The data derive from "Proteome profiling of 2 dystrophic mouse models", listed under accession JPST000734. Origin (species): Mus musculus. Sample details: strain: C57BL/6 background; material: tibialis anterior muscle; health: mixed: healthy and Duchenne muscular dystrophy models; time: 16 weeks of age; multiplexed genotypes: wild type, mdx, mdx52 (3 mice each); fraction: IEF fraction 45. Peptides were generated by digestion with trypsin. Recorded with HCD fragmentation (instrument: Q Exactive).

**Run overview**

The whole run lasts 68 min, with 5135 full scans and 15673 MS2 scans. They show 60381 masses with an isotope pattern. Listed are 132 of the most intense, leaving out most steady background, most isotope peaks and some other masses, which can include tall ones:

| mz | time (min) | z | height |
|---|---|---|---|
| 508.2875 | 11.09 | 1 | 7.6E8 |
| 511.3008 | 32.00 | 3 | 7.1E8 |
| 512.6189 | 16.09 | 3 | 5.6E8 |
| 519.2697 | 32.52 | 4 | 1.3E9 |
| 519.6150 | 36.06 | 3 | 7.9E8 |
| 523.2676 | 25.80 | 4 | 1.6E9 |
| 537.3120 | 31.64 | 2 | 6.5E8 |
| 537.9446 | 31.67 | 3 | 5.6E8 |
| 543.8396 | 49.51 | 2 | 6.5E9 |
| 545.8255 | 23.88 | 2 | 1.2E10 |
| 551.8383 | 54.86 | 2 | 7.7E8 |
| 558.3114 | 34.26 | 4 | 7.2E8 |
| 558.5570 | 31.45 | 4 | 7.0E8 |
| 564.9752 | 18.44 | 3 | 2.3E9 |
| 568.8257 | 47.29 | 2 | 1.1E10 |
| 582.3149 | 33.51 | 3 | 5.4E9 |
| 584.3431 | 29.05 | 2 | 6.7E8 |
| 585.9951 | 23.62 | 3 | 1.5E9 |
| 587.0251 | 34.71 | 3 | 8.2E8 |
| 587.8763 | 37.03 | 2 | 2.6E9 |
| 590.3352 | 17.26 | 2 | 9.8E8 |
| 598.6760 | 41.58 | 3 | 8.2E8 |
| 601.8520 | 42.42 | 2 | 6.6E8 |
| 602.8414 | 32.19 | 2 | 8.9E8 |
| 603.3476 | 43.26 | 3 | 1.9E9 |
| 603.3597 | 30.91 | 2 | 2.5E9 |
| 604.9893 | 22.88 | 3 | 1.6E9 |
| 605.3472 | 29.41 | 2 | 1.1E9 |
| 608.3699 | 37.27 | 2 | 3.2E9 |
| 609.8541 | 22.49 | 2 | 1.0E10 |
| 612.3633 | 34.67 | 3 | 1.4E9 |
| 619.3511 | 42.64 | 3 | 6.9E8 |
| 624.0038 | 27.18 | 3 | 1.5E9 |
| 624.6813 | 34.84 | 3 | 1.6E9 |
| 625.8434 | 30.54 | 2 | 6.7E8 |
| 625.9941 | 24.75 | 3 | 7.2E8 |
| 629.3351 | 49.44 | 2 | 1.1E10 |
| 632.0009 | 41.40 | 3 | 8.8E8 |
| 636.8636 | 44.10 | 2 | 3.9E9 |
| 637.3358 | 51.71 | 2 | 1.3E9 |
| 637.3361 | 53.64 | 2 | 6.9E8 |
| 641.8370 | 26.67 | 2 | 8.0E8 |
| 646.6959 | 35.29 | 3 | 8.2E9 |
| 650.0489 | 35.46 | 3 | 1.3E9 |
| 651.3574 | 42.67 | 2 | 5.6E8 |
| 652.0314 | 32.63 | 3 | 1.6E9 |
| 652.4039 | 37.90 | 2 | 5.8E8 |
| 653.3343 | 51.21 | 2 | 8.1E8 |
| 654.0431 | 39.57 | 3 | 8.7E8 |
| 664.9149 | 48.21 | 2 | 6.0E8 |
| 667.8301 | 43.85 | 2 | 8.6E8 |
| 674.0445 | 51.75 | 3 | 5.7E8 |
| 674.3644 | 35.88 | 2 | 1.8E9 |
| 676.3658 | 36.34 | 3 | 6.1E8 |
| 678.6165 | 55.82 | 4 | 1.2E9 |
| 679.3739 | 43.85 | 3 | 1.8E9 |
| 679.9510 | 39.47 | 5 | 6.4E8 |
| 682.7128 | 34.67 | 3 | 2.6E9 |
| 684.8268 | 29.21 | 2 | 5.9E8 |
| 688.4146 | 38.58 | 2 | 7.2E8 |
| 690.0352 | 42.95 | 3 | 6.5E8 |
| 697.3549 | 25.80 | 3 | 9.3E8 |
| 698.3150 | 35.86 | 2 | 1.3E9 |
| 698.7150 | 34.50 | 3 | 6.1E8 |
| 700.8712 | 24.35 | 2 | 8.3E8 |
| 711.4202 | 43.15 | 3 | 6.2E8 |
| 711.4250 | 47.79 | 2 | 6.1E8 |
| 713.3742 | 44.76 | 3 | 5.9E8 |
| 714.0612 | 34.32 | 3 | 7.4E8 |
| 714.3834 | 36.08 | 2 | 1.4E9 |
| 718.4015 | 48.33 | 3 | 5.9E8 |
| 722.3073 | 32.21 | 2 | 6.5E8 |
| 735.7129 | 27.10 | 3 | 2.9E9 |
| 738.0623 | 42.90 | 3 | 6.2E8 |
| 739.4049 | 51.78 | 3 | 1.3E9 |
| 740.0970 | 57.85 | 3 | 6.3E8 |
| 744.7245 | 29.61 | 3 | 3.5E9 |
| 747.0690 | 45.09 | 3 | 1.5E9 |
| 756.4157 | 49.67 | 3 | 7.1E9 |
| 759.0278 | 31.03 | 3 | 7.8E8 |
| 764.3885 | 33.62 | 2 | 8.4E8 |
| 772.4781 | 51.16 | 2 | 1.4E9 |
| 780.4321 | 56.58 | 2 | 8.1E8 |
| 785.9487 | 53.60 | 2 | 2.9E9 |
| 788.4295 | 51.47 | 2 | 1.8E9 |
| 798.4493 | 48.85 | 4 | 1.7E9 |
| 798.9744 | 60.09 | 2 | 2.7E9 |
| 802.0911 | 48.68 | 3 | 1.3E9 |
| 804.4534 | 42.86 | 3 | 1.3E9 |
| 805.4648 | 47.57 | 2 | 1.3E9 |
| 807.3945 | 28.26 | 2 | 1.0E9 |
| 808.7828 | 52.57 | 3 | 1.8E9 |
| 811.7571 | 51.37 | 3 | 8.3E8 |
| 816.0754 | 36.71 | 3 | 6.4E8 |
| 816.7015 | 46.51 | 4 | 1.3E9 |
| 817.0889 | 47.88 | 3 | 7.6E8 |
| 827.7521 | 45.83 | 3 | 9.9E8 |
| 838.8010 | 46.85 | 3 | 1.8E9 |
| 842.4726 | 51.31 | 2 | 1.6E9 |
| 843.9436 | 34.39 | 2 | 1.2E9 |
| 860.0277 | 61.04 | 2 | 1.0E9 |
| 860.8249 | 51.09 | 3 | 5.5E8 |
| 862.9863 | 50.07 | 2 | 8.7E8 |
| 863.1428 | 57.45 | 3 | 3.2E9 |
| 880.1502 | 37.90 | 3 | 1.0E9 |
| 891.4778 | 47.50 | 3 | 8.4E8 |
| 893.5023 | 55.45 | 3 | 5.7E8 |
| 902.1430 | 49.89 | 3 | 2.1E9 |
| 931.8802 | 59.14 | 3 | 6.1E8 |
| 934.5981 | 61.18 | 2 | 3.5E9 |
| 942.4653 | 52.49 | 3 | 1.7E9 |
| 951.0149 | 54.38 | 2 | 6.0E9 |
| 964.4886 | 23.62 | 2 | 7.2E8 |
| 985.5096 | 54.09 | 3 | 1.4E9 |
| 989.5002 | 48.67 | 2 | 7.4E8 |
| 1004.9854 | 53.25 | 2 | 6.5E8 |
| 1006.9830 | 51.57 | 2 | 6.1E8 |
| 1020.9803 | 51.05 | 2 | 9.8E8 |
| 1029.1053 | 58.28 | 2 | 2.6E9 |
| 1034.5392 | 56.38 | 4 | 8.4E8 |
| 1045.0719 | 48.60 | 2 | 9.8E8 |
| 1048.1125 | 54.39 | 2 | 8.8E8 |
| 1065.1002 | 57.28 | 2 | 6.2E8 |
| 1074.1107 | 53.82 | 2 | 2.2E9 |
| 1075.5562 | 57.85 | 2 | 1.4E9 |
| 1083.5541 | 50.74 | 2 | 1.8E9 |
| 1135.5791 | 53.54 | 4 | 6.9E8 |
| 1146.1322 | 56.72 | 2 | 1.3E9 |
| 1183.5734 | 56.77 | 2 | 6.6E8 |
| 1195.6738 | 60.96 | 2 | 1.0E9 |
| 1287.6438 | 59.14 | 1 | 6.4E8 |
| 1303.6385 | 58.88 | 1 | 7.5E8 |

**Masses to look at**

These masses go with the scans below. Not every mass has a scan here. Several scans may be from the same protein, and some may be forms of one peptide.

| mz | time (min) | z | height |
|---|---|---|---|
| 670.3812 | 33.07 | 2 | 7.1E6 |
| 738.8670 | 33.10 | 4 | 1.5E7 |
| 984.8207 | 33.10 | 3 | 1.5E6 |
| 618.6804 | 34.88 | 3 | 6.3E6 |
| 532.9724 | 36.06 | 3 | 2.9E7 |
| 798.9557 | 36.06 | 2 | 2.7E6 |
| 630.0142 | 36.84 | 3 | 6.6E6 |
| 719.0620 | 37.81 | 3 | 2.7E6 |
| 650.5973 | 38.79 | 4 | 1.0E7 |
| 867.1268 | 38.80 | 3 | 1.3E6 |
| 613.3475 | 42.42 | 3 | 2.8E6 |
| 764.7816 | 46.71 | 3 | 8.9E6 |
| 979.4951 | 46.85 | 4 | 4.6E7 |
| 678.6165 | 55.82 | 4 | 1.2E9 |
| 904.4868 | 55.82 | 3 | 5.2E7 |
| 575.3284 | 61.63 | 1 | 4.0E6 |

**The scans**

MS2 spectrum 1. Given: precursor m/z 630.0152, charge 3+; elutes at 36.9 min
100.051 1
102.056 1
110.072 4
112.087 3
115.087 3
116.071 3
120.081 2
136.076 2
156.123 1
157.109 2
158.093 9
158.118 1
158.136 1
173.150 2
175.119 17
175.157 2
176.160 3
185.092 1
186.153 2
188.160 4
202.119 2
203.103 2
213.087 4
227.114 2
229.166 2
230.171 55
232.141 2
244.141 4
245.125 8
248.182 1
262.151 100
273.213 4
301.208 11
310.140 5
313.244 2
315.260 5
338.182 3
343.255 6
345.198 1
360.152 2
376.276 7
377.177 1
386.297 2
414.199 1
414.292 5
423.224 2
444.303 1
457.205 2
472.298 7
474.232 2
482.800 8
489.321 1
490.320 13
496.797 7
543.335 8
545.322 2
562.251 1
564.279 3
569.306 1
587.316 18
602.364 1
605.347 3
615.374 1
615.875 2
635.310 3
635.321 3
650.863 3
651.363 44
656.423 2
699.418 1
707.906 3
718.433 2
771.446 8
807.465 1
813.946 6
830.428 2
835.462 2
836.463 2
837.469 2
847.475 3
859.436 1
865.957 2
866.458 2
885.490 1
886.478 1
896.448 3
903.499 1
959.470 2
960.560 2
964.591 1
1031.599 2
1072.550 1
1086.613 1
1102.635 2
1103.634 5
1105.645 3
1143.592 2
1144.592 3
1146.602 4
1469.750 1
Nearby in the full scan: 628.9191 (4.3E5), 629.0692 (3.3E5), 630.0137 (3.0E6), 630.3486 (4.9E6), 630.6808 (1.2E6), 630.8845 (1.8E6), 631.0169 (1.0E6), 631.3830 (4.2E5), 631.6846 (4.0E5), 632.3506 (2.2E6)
Hits:
1. (+229.16)-LEM(+31.99)K(+229.16)PPDIPDSR (confidence 90%)
Source protein: Titin (Ttn, A2ASS6)
Peak labels:
262.151  y2
230.171  tag ion
651.363  b7++
587.316  y5
175.119  y1
158.093  y1-NH3
245.125  y2-NH3
472.298  b2
496.797  b4++
343.255  b1
813.946  b10++
315.260  a1
310.140  internal-PPD
213.087  internal-PD
244.141  y2-H2O
112.087  imm R-NH3
896.448  y8
707.906  b8++
474.232  y4
157.109  y1-H2O
545.322  b5++
457.205  y4-NH3
423.224  internal-PPDI
360.152  y3-NH3
102.056  imm E
185.092  internal-PD-CO
444.303  a2
377.177  y3
569.306  y5-H2O

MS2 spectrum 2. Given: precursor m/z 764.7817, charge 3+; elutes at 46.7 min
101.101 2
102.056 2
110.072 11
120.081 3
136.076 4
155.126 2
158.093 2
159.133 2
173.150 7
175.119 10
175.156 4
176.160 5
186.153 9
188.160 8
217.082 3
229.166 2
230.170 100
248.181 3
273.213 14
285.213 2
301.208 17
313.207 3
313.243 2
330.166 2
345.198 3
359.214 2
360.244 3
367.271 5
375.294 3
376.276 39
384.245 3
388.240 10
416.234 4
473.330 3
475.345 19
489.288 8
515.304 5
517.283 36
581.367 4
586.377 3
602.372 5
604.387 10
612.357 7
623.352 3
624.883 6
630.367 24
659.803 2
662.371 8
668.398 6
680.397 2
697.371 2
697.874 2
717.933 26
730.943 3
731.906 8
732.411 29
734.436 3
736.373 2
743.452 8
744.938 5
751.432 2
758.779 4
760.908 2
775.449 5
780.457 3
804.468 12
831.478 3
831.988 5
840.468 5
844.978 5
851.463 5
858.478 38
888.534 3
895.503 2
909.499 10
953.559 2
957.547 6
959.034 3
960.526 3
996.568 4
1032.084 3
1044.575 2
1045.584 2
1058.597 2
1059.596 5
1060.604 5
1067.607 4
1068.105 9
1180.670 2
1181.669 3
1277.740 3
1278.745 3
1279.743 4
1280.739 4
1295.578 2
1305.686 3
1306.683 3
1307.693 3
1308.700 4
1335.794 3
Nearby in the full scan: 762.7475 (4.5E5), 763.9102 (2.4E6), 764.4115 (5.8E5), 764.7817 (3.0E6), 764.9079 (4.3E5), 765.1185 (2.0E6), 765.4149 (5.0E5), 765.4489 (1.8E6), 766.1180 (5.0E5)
Hits:
1. (+229.16)-ASEIIDVSSK(+229.16)AEEVK(+229.16) (confidence 99%)
Source protein: Titin (Ttn, A2ASS6)
Peak labels:
230.170  tag ion
376.276  y1
858.478  b6
517.283  b3
717.933  y9++
630.367  b4
475.345  y2
301.208  b1
273.213  a1
804.468  y5
388.240  b2
604.387  y3
909.499  b13++
489.288  a3
743.452  b5
612.357  b4-H2O
957.547  b7
668.398  y8++
624.883  y7++
775.449  y10++
744.938  b10++
602.372  a4
831.988  y11++
844.978  b12++
840.468  b6-H2O
996.568  y14++
758.779  parent-H2O+++
581.367  y6++
217.082  internal-SE
780.457  b11++
959.034  b14++
1335.794  y8
360.244  a2
888.534  y12++
586.377  y3-H2O
1045.584  b8 iso1
1044.575  b8
330.166  internal-SEI
102.056  imm E

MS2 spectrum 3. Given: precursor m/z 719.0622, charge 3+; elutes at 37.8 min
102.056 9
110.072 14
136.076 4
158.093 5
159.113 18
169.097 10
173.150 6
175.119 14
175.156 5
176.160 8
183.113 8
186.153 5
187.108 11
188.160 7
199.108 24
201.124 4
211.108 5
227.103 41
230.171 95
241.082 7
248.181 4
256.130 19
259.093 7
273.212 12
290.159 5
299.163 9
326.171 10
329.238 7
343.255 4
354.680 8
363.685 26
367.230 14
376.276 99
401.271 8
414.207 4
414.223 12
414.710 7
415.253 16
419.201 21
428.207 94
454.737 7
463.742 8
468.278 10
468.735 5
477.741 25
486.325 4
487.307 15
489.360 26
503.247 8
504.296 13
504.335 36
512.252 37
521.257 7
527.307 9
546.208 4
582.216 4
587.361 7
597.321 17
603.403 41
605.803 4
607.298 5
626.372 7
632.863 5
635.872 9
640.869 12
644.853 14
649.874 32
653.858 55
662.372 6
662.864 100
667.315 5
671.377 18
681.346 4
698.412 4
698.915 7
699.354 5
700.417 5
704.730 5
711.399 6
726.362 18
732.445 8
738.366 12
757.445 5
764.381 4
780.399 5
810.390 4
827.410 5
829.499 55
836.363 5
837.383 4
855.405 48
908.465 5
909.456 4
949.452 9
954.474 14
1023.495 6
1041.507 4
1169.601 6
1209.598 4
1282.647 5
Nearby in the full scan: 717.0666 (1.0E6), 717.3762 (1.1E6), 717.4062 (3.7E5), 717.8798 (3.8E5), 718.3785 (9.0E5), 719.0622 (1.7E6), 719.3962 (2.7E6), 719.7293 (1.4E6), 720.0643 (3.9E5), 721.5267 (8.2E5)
Hits:
1. (+229.16)-HTEEEVSVSVPEVQK(+229.16) (confidence 99%)
Source protein: Titin (Ttn, A2ASS6)
Peak labels:
376.276  y1
230.171  tag ion
428.207  b5++
829.499  y5
855.405  b5
603.403  y3
227.103  internal-PE
512.252  b7-H2O++
504.335  y2
363.685  b4++
477.741  b6++
199.108  internal-PE-CO
419.201  b5-H2O++
159.113  internal-VS-CO
726.362  b4
597.321  b3
415.253  y5++
487.307  y2-NH3
954.474  b6
110.072  imm H
367.230  b1
187.108  internal-VS
326.171  internal-VPE
468.278  b2
169.097  internal-VS-H2O
299.163  b3++
102.056  imm E
732.445  y4
354.680  b4-H2O++
521.257  b7++
241.082  internal-EE-H2O
259.093  internal-EE
1023.495  b7-H2O
468.735  b6-H2O++
290.159  b3-H2O++
827.410  a5
1041.507  b7
1209.598  b9-H2O
486.325  y2-H2O

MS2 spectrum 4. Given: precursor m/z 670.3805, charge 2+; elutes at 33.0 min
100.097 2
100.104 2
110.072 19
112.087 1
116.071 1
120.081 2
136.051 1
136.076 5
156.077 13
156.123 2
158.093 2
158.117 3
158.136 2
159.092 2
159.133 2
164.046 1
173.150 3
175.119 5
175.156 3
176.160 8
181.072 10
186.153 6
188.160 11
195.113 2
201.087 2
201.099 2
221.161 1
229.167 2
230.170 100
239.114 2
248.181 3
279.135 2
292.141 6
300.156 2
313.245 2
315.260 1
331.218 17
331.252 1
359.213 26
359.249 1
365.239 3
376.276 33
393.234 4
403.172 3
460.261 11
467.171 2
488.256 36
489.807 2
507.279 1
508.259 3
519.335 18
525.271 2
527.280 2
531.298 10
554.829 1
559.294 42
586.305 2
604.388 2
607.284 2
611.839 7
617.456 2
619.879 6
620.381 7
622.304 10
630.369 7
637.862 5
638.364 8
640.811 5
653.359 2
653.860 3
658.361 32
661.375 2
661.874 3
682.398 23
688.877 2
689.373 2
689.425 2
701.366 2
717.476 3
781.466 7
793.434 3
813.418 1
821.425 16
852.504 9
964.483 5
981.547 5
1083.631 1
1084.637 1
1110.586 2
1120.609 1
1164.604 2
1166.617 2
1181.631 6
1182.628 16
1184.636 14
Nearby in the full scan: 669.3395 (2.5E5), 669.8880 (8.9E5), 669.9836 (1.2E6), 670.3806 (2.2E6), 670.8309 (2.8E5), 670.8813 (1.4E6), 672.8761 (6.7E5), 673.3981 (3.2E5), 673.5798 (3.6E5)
Hits:
1. (+229.16)-EEAVYE(+14.02)K(+229.16) (confidence 90%)
Source protein: Titin (Ttn, A2ASS6)
Peak labels:
230.170  tag ion
559.294  b3
488.256  b2
376.276  y1
658.361  b4
359.213  b1
682.398  y3
519.335  y2
331.218  a1
821.425  b5
460.261  a2
531.298  a3
852.504  y5
781.466  y4
630.369  a4
964.483  b6
981.547  y6
136.076  imm Y
793.434  a5
661.874  parent-H2O++ iso1
661.375  parent-H2O++
201.087  internal-EA
300.156  internal-EAV
359.249  y1-NH3

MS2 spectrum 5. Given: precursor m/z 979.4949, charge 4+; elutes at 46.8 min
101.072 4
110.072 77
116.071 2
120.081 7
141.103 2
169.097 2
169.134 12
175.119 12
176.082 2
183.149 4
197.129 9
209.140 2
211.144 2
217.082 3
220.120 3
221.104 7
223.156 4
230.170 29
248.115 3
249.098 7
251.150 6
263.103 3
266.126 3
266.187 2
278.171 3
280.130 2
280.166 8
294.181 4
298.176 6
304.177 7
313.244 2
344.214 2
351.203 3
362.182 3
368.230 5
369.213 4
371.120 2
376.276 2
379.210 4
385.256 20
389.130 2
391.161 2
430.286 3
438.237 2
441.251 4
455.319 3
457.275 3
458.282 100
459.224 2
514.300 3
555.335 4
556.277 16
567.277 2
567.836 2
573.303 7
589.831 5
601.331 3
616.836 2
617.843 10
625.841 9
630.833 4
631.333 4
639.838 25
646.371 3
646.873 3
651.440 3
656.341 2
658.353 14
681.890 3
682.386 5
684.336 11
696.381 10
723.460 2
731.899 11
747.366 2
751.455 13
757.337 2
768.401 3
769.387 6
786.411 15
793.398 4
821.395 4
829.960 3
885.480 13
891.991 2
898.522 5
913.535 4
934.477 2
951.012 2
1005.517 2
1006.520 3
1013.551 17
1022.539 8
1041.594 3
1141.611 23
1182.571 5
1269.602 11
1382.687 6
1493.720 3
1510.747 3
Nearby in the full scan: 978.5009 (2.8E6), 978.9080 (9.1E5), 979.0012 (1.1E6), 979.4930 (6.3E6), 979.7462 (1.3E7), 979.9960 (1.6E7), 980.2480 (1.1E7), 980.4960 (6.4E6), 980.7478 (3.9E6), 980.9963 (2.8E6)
Hits:
1. (+229.16)-K(+100.02)PPVFDQHLAPVTASEGDSVQLSC(+57.02)HVQGSEPIR (confidence 90%)
Source protein: Titin (Ttn, A2ASS6)
Peak labels:
458.282  b1
110.072  imm H
230.170  tag ion
639.838  b8++
1141.611  b7
385.256  y3
1013.551  b6
556.277  internal-PPVFD
786.411  y7
658.353  y6
751.455  b4
885.480  y8
175.119  y1
169.134  internal-PV-CO
684.336  internal-PPVFDQ
1269.602  y11
731.899  b10++
696.381  b9++
197.129  internal-PV
1022.539  y9
280.166  internal-PVT-H2O
120.081  imm F
769.387  b19+++
298.176  internal-PVT
251.150  internal-HL
1382.687  y12
1182.571  y10
368.230  y3-NH3
898.522  b5
555.335  b2
631.333  b8-H2O++ iso1
223.156  internal-HL-CO
369.213  internal-APVT
379.210  internal-QHL
294.181  internal-PPV
441.251  b5-NH3++
101.072  imm Q
183.149  internal-PI-CO
630.833  b8-H2O++
1510.747  y13
768.401  y7-H2O
829.960  b12++
601.331  y5
430.286  a1
217.082  internal-SE
266.126  internal-QH
514.300  y4
1006.520  y9-NH3 iso1
263.103  internal-FD
1493.720  y13-NH3
278.171  b2++
723.460  a4
1005.517  y9-NH3
459.224  internal-PVFD
389.130  internal-SEGD
391.161  internal-FDQ
211.144  internal-PI
169.097  internal-AP
747.366  y13-NH3++
141.103  internal-AP-CO
951.012  b15-NH3++

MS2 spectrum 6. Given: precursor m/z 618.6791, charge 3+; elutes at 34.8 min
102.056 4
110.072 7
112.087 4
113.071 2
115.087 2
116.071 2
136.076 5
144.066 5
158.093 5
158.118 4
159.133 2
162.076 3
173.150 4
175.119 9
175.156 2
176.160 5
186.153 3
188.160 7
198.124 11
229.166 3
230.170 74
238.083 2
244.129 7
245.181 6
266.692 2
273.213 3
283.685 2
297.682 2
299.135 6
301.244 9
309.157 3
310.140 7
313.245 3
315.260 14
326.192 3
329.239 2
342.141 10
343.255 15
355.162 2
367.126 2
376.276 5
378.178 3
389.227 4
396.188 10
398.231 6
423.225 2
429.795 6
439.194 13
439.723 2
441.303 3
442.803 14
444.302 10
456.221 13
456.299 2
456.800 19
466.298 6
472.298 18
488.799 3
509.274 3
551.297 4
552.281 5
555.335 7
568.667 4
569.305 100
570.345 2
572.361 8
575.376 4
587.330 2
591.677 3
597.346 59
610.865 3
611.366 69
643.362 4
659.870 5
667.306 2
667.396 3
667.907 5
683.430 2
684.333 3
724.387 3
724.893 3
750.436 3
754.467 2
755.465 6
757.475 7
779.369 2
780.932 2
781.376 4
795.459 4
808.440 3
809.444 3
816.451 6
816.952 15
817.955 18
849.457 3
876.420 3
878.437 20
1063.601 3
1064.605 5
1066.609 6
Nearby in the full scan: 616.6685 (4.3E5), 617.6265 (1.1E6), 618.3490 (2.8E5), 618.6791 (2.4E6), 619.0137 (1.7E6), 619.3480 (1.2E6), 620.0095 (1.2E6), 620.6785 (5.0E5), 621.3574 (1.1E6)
Compared with scan 1, the neutral mass is about 34.01 Da lighter. Recurring here: scan 1's b1, b2 and y1.
Hits:
1. (+229.16)-LEM(+15.99)K(+229.16)PPDIPD(-18.01)SR (confidence 65%)
2. (+229.16)-LEM(+15.99)K(+229.16)PPDIPDS(-18.01)R (confidence 20%)
The peaks do not settle the modification site.
Source protein: Titin (Ttn, A2ASS6)
Peak labels (first sequence):
569.305  y5
230.170  tag ion
597.346  parent-CH4SO+++
878.437  y8
472.298  b2
343.255  b1
315.260  a1
456.221  y4
439.194  y4-NH3
342.141  y3-NH3
444.302  a2
175.119  y1
310.140  internal-PPD
555.335  b3-CH4SO
158.093  y1-NH3
552.281  y5-NH3
102.056  imm E
643.362  b7++
112.087  imm R-NH3
551.297  y5-H2O
488.799  b4++
667.396  internal-K(+229.16)PPD
684.333  y6
439.723  y8++
667.306  y6-NH3
423.225  internal-PPDI

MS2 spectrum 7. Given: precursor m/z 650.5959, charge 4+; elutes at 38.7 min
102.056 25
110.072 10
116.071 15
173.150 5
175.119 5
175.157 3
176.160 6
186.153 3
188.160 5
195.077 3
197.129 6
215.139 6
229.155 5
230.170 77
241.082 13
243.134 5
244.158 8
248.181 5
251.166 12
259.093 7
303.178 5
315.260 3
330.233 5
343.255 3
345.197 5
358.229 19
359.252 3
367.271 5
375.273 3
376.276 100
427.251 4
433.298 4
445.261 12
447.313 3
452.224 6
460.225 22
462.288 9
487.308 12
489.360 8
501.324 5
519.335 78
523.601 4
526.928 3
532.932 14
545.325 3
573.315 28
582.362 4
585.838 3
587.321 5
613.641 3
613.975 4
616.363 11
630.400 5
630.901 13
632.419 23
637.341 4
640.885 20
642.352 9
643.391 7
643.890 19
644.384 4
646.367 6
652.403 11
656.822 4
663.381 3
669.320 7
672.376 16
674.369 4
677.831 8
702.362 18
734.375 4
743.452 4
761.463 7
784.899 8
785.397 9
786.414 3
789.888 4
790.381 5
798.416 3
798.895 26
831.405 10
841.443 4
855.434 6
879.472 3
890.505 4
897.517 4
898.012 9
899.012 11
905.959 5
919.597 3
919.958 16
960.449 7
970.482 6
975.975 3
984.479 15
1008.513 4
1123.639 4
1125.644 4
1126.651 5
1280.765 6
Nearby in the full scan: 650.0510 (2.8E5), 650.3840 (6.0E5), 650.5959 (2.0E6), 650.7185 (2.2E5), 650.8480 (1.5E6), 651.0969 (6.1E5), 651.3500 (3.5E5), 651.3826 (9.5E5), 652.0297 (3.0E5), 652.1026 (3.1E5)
Hits:
1. (+229.16)-QSQEEETHRLEIEELE(+14.02)K(+229.16) (confidence 90%)
Source protein: Titin (Ttn, A2ASS6)
Peak labels:
376.276  y1
519.335  y2
230.170  tag ion
573.315  b3
798.895  b11++
102.056  imm E
632.419  y3
358.229  b1
702.362  b4
919.958  b13++
984.479  b14++
532.932  b11+++
241.082  internal-EE-H2O
445.261  b2
251.166  y2-H2O++
110.072  imm H
831.405  b5
677.831  b9++
259.093  internal-EE
761.463  y4
960.449  b6
669.320  b9-NH3++
452.224  b9+++
855.434  b12++
215.139  internal-LE-CO
790.381  b11-NH3++
501.324  y2-H2O
330.233  a1
243.134  internal-LE
734.375  b10++
743.452  y4-H2O
674.369  a4
890.505  y5
427.251  b2-H2O
613.975  b13+++ iso1
789.888  b11-H2O++
975.975  b14-NH3++
545.325  a3
613.641  b13+++
359.252  y1-NH3

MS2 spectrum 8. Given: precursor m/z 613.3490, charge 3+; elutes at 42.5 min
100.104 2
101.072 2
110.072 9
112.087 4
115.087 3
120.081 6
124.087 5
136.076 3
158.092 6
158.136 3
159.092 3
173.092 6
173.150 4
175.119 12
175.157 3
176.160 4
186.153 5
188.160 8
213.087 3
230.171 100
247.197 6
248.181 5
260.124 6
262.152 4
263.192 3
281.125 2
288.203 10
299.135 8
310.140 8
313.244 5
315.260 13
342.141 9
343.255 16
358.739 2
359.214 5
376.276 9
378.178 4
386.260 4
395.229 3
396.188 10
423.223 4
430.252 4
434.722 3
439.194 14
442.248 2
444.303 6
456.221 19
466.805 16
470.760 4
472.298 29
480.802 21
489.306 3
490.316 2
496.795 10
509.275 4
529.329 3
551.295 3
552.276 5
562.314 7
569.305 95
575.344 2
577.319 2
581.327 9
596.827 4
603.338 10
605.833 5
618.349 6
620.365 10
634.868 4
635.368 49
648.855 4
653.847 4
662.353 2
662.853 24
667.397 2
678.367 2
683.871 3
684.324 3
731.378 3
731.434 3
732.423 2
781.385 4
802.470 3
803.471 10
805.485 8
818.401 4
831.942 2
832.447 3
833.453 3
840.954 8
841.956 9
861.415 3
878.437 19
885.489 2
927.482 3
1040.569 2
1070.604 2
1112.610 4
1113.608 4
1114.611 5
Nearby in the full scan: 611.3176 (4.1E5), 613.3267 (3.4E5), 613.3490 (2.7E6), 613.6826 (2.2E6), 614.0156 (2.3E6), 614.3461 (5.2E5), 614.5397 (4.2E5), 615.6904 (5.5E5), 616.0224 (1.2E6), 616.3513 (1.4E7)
Relative to scan 1, this peptide measures about 50.00 Da lighter. Shared peaks include that scan's b1, b2, y1 and y2.
Hits:
1. (+229.16)-LEMK(+229.16)PPDIPD(-18.01)SR (confidence 85%)
Source protein: Titin (Ttn, A2ASS6)
Peak labels:
230.171  tag ion
569.305  y5
635.368  b7++
472.298  b2
480.802  b4++
878.437  y8
456.221  y4
343.255  b1
439.194  y4-NH3
315.260  a1
175.119  y1
603.338  b3
342.141  y3-NH3
310.140  internal-PPD
618.349  y9++
444.303  a2
158.092  y1-NH3
552.276  y5-NH3
112.087  imm R-NH3
262.152  y2
781.385  y7
423.223  internal-PPDI
489.306  internal-MK(+229.16)
551.295  y5-H2O
213.087  internal-PD
861.415  y8-NH3
529.329  b5++
731.434  b9-H2O++
683.871  y10++
575.344  a3
667.397  internal-K(+229.16)PPD

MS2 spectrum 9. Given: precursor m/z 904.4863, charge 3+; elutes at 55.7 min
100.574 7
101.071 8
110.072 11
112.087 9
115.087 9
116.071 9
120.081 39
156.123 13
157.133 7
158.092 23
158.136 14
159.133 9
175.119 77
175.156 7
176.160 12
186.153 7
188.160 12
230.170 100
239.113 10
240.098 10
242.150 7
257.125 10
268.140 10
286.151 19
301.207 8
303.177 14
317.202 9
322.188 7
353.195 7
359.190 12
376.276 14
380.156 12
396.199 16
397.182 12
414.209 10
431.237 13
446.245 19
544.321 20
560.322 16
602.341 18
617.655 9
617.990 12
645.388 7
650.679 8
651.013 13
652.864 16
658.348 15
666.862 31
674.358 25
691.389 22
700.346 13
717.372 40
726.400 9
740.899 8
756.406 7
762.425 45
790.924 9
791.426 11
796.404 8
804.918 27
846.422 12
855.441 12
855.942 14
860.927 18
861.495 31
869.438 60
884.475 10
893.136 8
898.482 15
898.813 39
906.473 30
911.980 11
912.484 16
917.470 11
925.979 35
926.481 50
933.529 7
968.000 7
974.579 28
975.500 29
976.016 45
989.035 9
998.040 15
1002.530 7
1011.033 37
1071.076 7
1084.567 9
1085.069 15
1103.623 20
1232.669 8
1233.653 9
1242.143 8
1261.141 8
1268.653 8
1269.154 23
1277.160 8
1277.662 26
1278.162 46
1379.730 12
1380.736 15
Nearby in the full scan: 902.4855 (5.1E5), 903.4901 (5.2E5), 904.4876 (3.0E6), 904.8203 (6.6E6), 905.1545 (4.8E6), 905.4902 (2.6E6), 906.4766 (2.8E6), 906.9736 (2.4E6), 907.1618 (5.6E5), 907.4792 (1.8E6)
Hits:
1. (+229.16)-SERDEK(+229.16)EFEELVAFIQQR (confidence 99%)
Source protein: Titin (Ttn, A2ASS6)
Peak labels:
230.170  tag ion
175.119  y1
869.438  b10++
926.481  b11++ iso1
762.425  y6
717.372  b4
898.813  parent-NH3+++
120.081  imm F
1011.033  b13++
925.979  b11++
861.495  y7
666.862  b7++
974.579  y8
804.918  b9++
674.358  y5-NH3
158.092  y1-NH3
691.389  y5
544.321  y4
1103.623  y9
286.151  y2-NH3
446.245  b2
860.927  b10-NH3++
602.341  b3
1380.736  y11 iso1
1085.069  b14++ iso1
658.348  b7-NH3++
998.040  y14++
898.482  parent-H2O+++
303.177  y2
700.346  b4-NH3
431.237  y3
1379.730  y11
846.422  b5
359.190  b4++
917.470  b11-NH3++
414.209  y3-NH3
257.125  internal-QQ
112.087  imm R-NH3
1084.567  b14++
989.035  y14-H2O++
317.202  b1
101.071  imm Q
1232.669  y10
796.404  b9-NH3++
242.150  internal-IQ

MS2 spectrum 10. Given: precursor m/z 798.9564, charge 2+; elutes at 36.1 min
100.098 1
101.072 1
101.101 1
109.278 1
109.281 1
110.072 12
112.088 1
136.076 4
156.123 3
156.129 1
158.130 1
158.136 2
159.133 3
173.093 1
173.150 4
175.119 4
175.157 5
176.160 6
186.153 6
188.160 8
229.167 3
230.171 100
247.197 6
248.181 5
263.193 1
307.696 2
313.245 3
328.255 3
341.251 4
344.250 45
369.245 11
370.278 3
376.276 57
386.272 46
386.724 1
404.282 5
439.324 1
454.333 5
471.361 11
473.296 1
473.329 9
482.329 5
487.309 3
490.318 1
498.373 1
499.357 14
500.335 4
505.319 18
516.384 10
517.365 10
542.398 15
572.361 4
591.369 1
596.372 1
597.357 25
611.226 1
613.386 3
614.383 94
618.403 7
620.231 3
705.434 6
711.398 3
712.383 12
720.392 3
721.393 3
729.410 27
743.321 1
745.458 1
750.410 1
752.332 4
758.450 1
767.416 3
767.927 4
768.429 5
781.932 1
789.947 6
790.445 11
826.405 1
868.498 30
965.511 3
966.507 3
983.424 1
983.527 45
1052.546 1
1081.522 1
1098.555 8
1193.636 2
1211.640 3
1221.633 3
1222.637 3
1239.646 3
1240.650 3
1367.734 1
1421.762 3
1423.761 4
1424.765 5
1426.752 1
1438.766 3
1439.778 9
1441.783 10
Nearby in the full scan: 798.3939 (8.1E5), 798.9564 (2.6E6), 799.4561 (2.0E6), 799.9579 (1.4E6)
Hits:
1. (+229.16)-RLN(+0.98)DYSIEK(+229.16) (confidence 99%)
Source protein: Titin (Ttn, A2ASS6)
Peak labels:
230.171  tag ion
614.383  b3
376.276  y1
386.272  b1
983.527  y6
868.498  y5
729.410  b4
597.357  b3-NH3
505.319  y2
499.357  b2
712.383  b4-NH3
790.445  parent-NH3++
471.361  a2
1098.555  y7
618.403  y3
705.434  y4
789.947  parent-H2O++
482.329  b2-NH3
136.076  imm Y
1211.640  y8
487.309  y2-H2O
1222.637  b8 iso1
966.507  y6-NH3
1221.633  b8
711.398  b4-H2O
965.511  y6-H2O
1193.636  y8-H2O
596.372  b3-H2O
1081.522  y7-NH3
112.088  imm R-NH3

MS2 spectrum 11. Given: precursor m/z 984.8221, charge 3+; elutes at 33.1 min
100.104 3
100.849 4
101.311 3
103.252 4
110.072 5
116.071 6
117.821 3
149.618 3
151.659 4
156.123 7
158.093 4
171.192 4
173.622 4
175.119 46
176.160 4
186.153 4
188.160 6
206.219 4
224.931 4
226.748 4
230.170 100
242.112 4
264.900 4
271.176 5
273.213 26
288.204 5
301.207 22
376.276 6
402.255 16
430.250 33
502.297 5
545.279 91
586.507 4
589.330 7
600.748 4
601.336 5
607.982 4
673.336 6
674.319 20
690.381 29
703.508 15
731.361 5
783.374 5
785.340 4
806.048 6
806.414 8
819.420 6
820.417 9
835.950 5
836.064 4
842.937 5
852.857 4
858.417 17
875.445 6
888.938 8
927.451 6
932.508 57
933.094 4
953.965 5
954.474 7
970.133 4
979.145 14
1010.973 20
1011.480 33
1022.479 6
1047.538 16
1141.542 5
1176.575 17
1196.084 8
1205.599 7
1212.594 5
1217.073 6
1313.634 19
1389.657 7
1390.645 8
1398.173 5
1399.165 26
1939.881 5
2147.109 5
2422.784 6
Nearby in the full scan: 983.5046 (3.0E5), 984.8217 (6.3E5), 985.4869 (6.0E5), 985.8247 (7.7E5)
Hits:
1. (+229.16)-AEDQGQYTC(+57.02)K(+229.16)HEDLETSAE(+14.02)LR (confidence 90%)
Source protein: Titin (Ttn, A2ASS6)
Peak labels:
230.170  tag ion
545.279  b3
932.508  y8
175.119  y1
430.250  b2
1011.480  b13++ iso1
690.381  y6
273.213  a1
301.207  b1
1010.973  b13++
1313.634  y11
858.417  b6
1176.575  y10
1047.538  y9
402.255  a2
979.145  parent-NH3+++
820.417  b10++
1196.084  y18-NH3++
888.938  b11++
589.330  y5
1389.657  b20++
673.336  b4
1217.073  b17-H2O++
819.420  y7
271.176  y2-NH3
502.297  y4
288.204  y2
110.072  imm H
835.950  y12++
158.093  y1-NH3

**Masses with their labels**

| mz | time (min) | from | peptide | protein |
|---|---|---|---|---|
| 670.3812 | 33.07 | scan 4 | (+229.16)-EEAVYE(+14.02)K(+229.16) | Ttn |
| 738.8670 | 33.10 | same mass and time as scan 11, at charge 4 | (+229.16)-AEDQGQYTC(+57.02)K(+229.16)HEDLETSAE(+14.02)LR | Ttn |
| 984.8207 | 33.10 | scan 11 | (+229.16)-AEDQGQYTC(+57.02)K(+229.16)HEDLETSAE(+14.02)LR | Ttn |
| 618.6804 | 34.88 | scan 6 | (+229.16)-LEM(+15.99)K(+229.16)PPDIPD(-18.01)SR (site uncertain) | Ttn |
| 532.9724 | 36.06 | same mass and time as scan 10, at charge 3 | (+229.16)-RLN(+0.98)DYSIEK(+229.16) | Ttn |
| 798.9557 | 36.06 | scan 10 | (+229.16)-RLN(+0.98)DYSIEK(+229.16) | Ttn |
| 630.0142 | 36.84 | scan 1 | (+229.16)-LEM(+31.99)K(+229.16)PPDIPDSR | Ttn |
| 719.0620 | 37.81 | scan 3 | (+229.16)-HTEEEVSVSVPEVQK(+229.16) | Ttn |
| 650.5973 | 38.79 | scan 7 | (+229.16)-QSQEEETHRLEIEELE(+14.02)K(+229.16) | Ttn |
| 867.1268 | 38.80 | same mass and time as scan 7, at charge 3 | (+229.16)-QSQEEETHRLEIEELE(+14.02)K(+229.16) | Ttn |
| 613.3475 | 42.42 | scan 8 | (+229.16)-LEMK(+229.16)PPDIPD(-18.01)SR | Ttn |
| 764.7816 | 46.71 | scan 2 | (+229.16)-ASEIIDVSSK(+229.16)AEEVK(+229.16) | Ttn |
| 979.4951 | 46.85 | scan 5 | (+229.16)-K(+100.02)PPVFDQHLAPVTASEGDSVQLSC(+57.02)HVQGSEPIR | Ttn |
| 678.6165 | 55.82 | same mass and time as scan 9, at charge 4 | (+229.16)-SERDEK(+229.16)EFEELVAFIQQR | Ttn |
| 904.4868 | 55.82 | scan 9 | (+229.16)-SERDEK(+229.16)EFEELVAFIQQR | Ttn |
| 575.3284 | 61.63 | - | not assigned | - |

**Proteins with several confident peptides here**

- Scans 1, 2, 3, 4, 5, 6, 7, 8, 9, 10 and 11: 9 peptides of Titin (Ttn, A2ASS6). These scans cover residues 8761-8769, 9232-9264, 9503-9537, 9696-9716, 9818-9829, 9912-9926, 9947-9953 and 10138-10152 of its 35213 residues.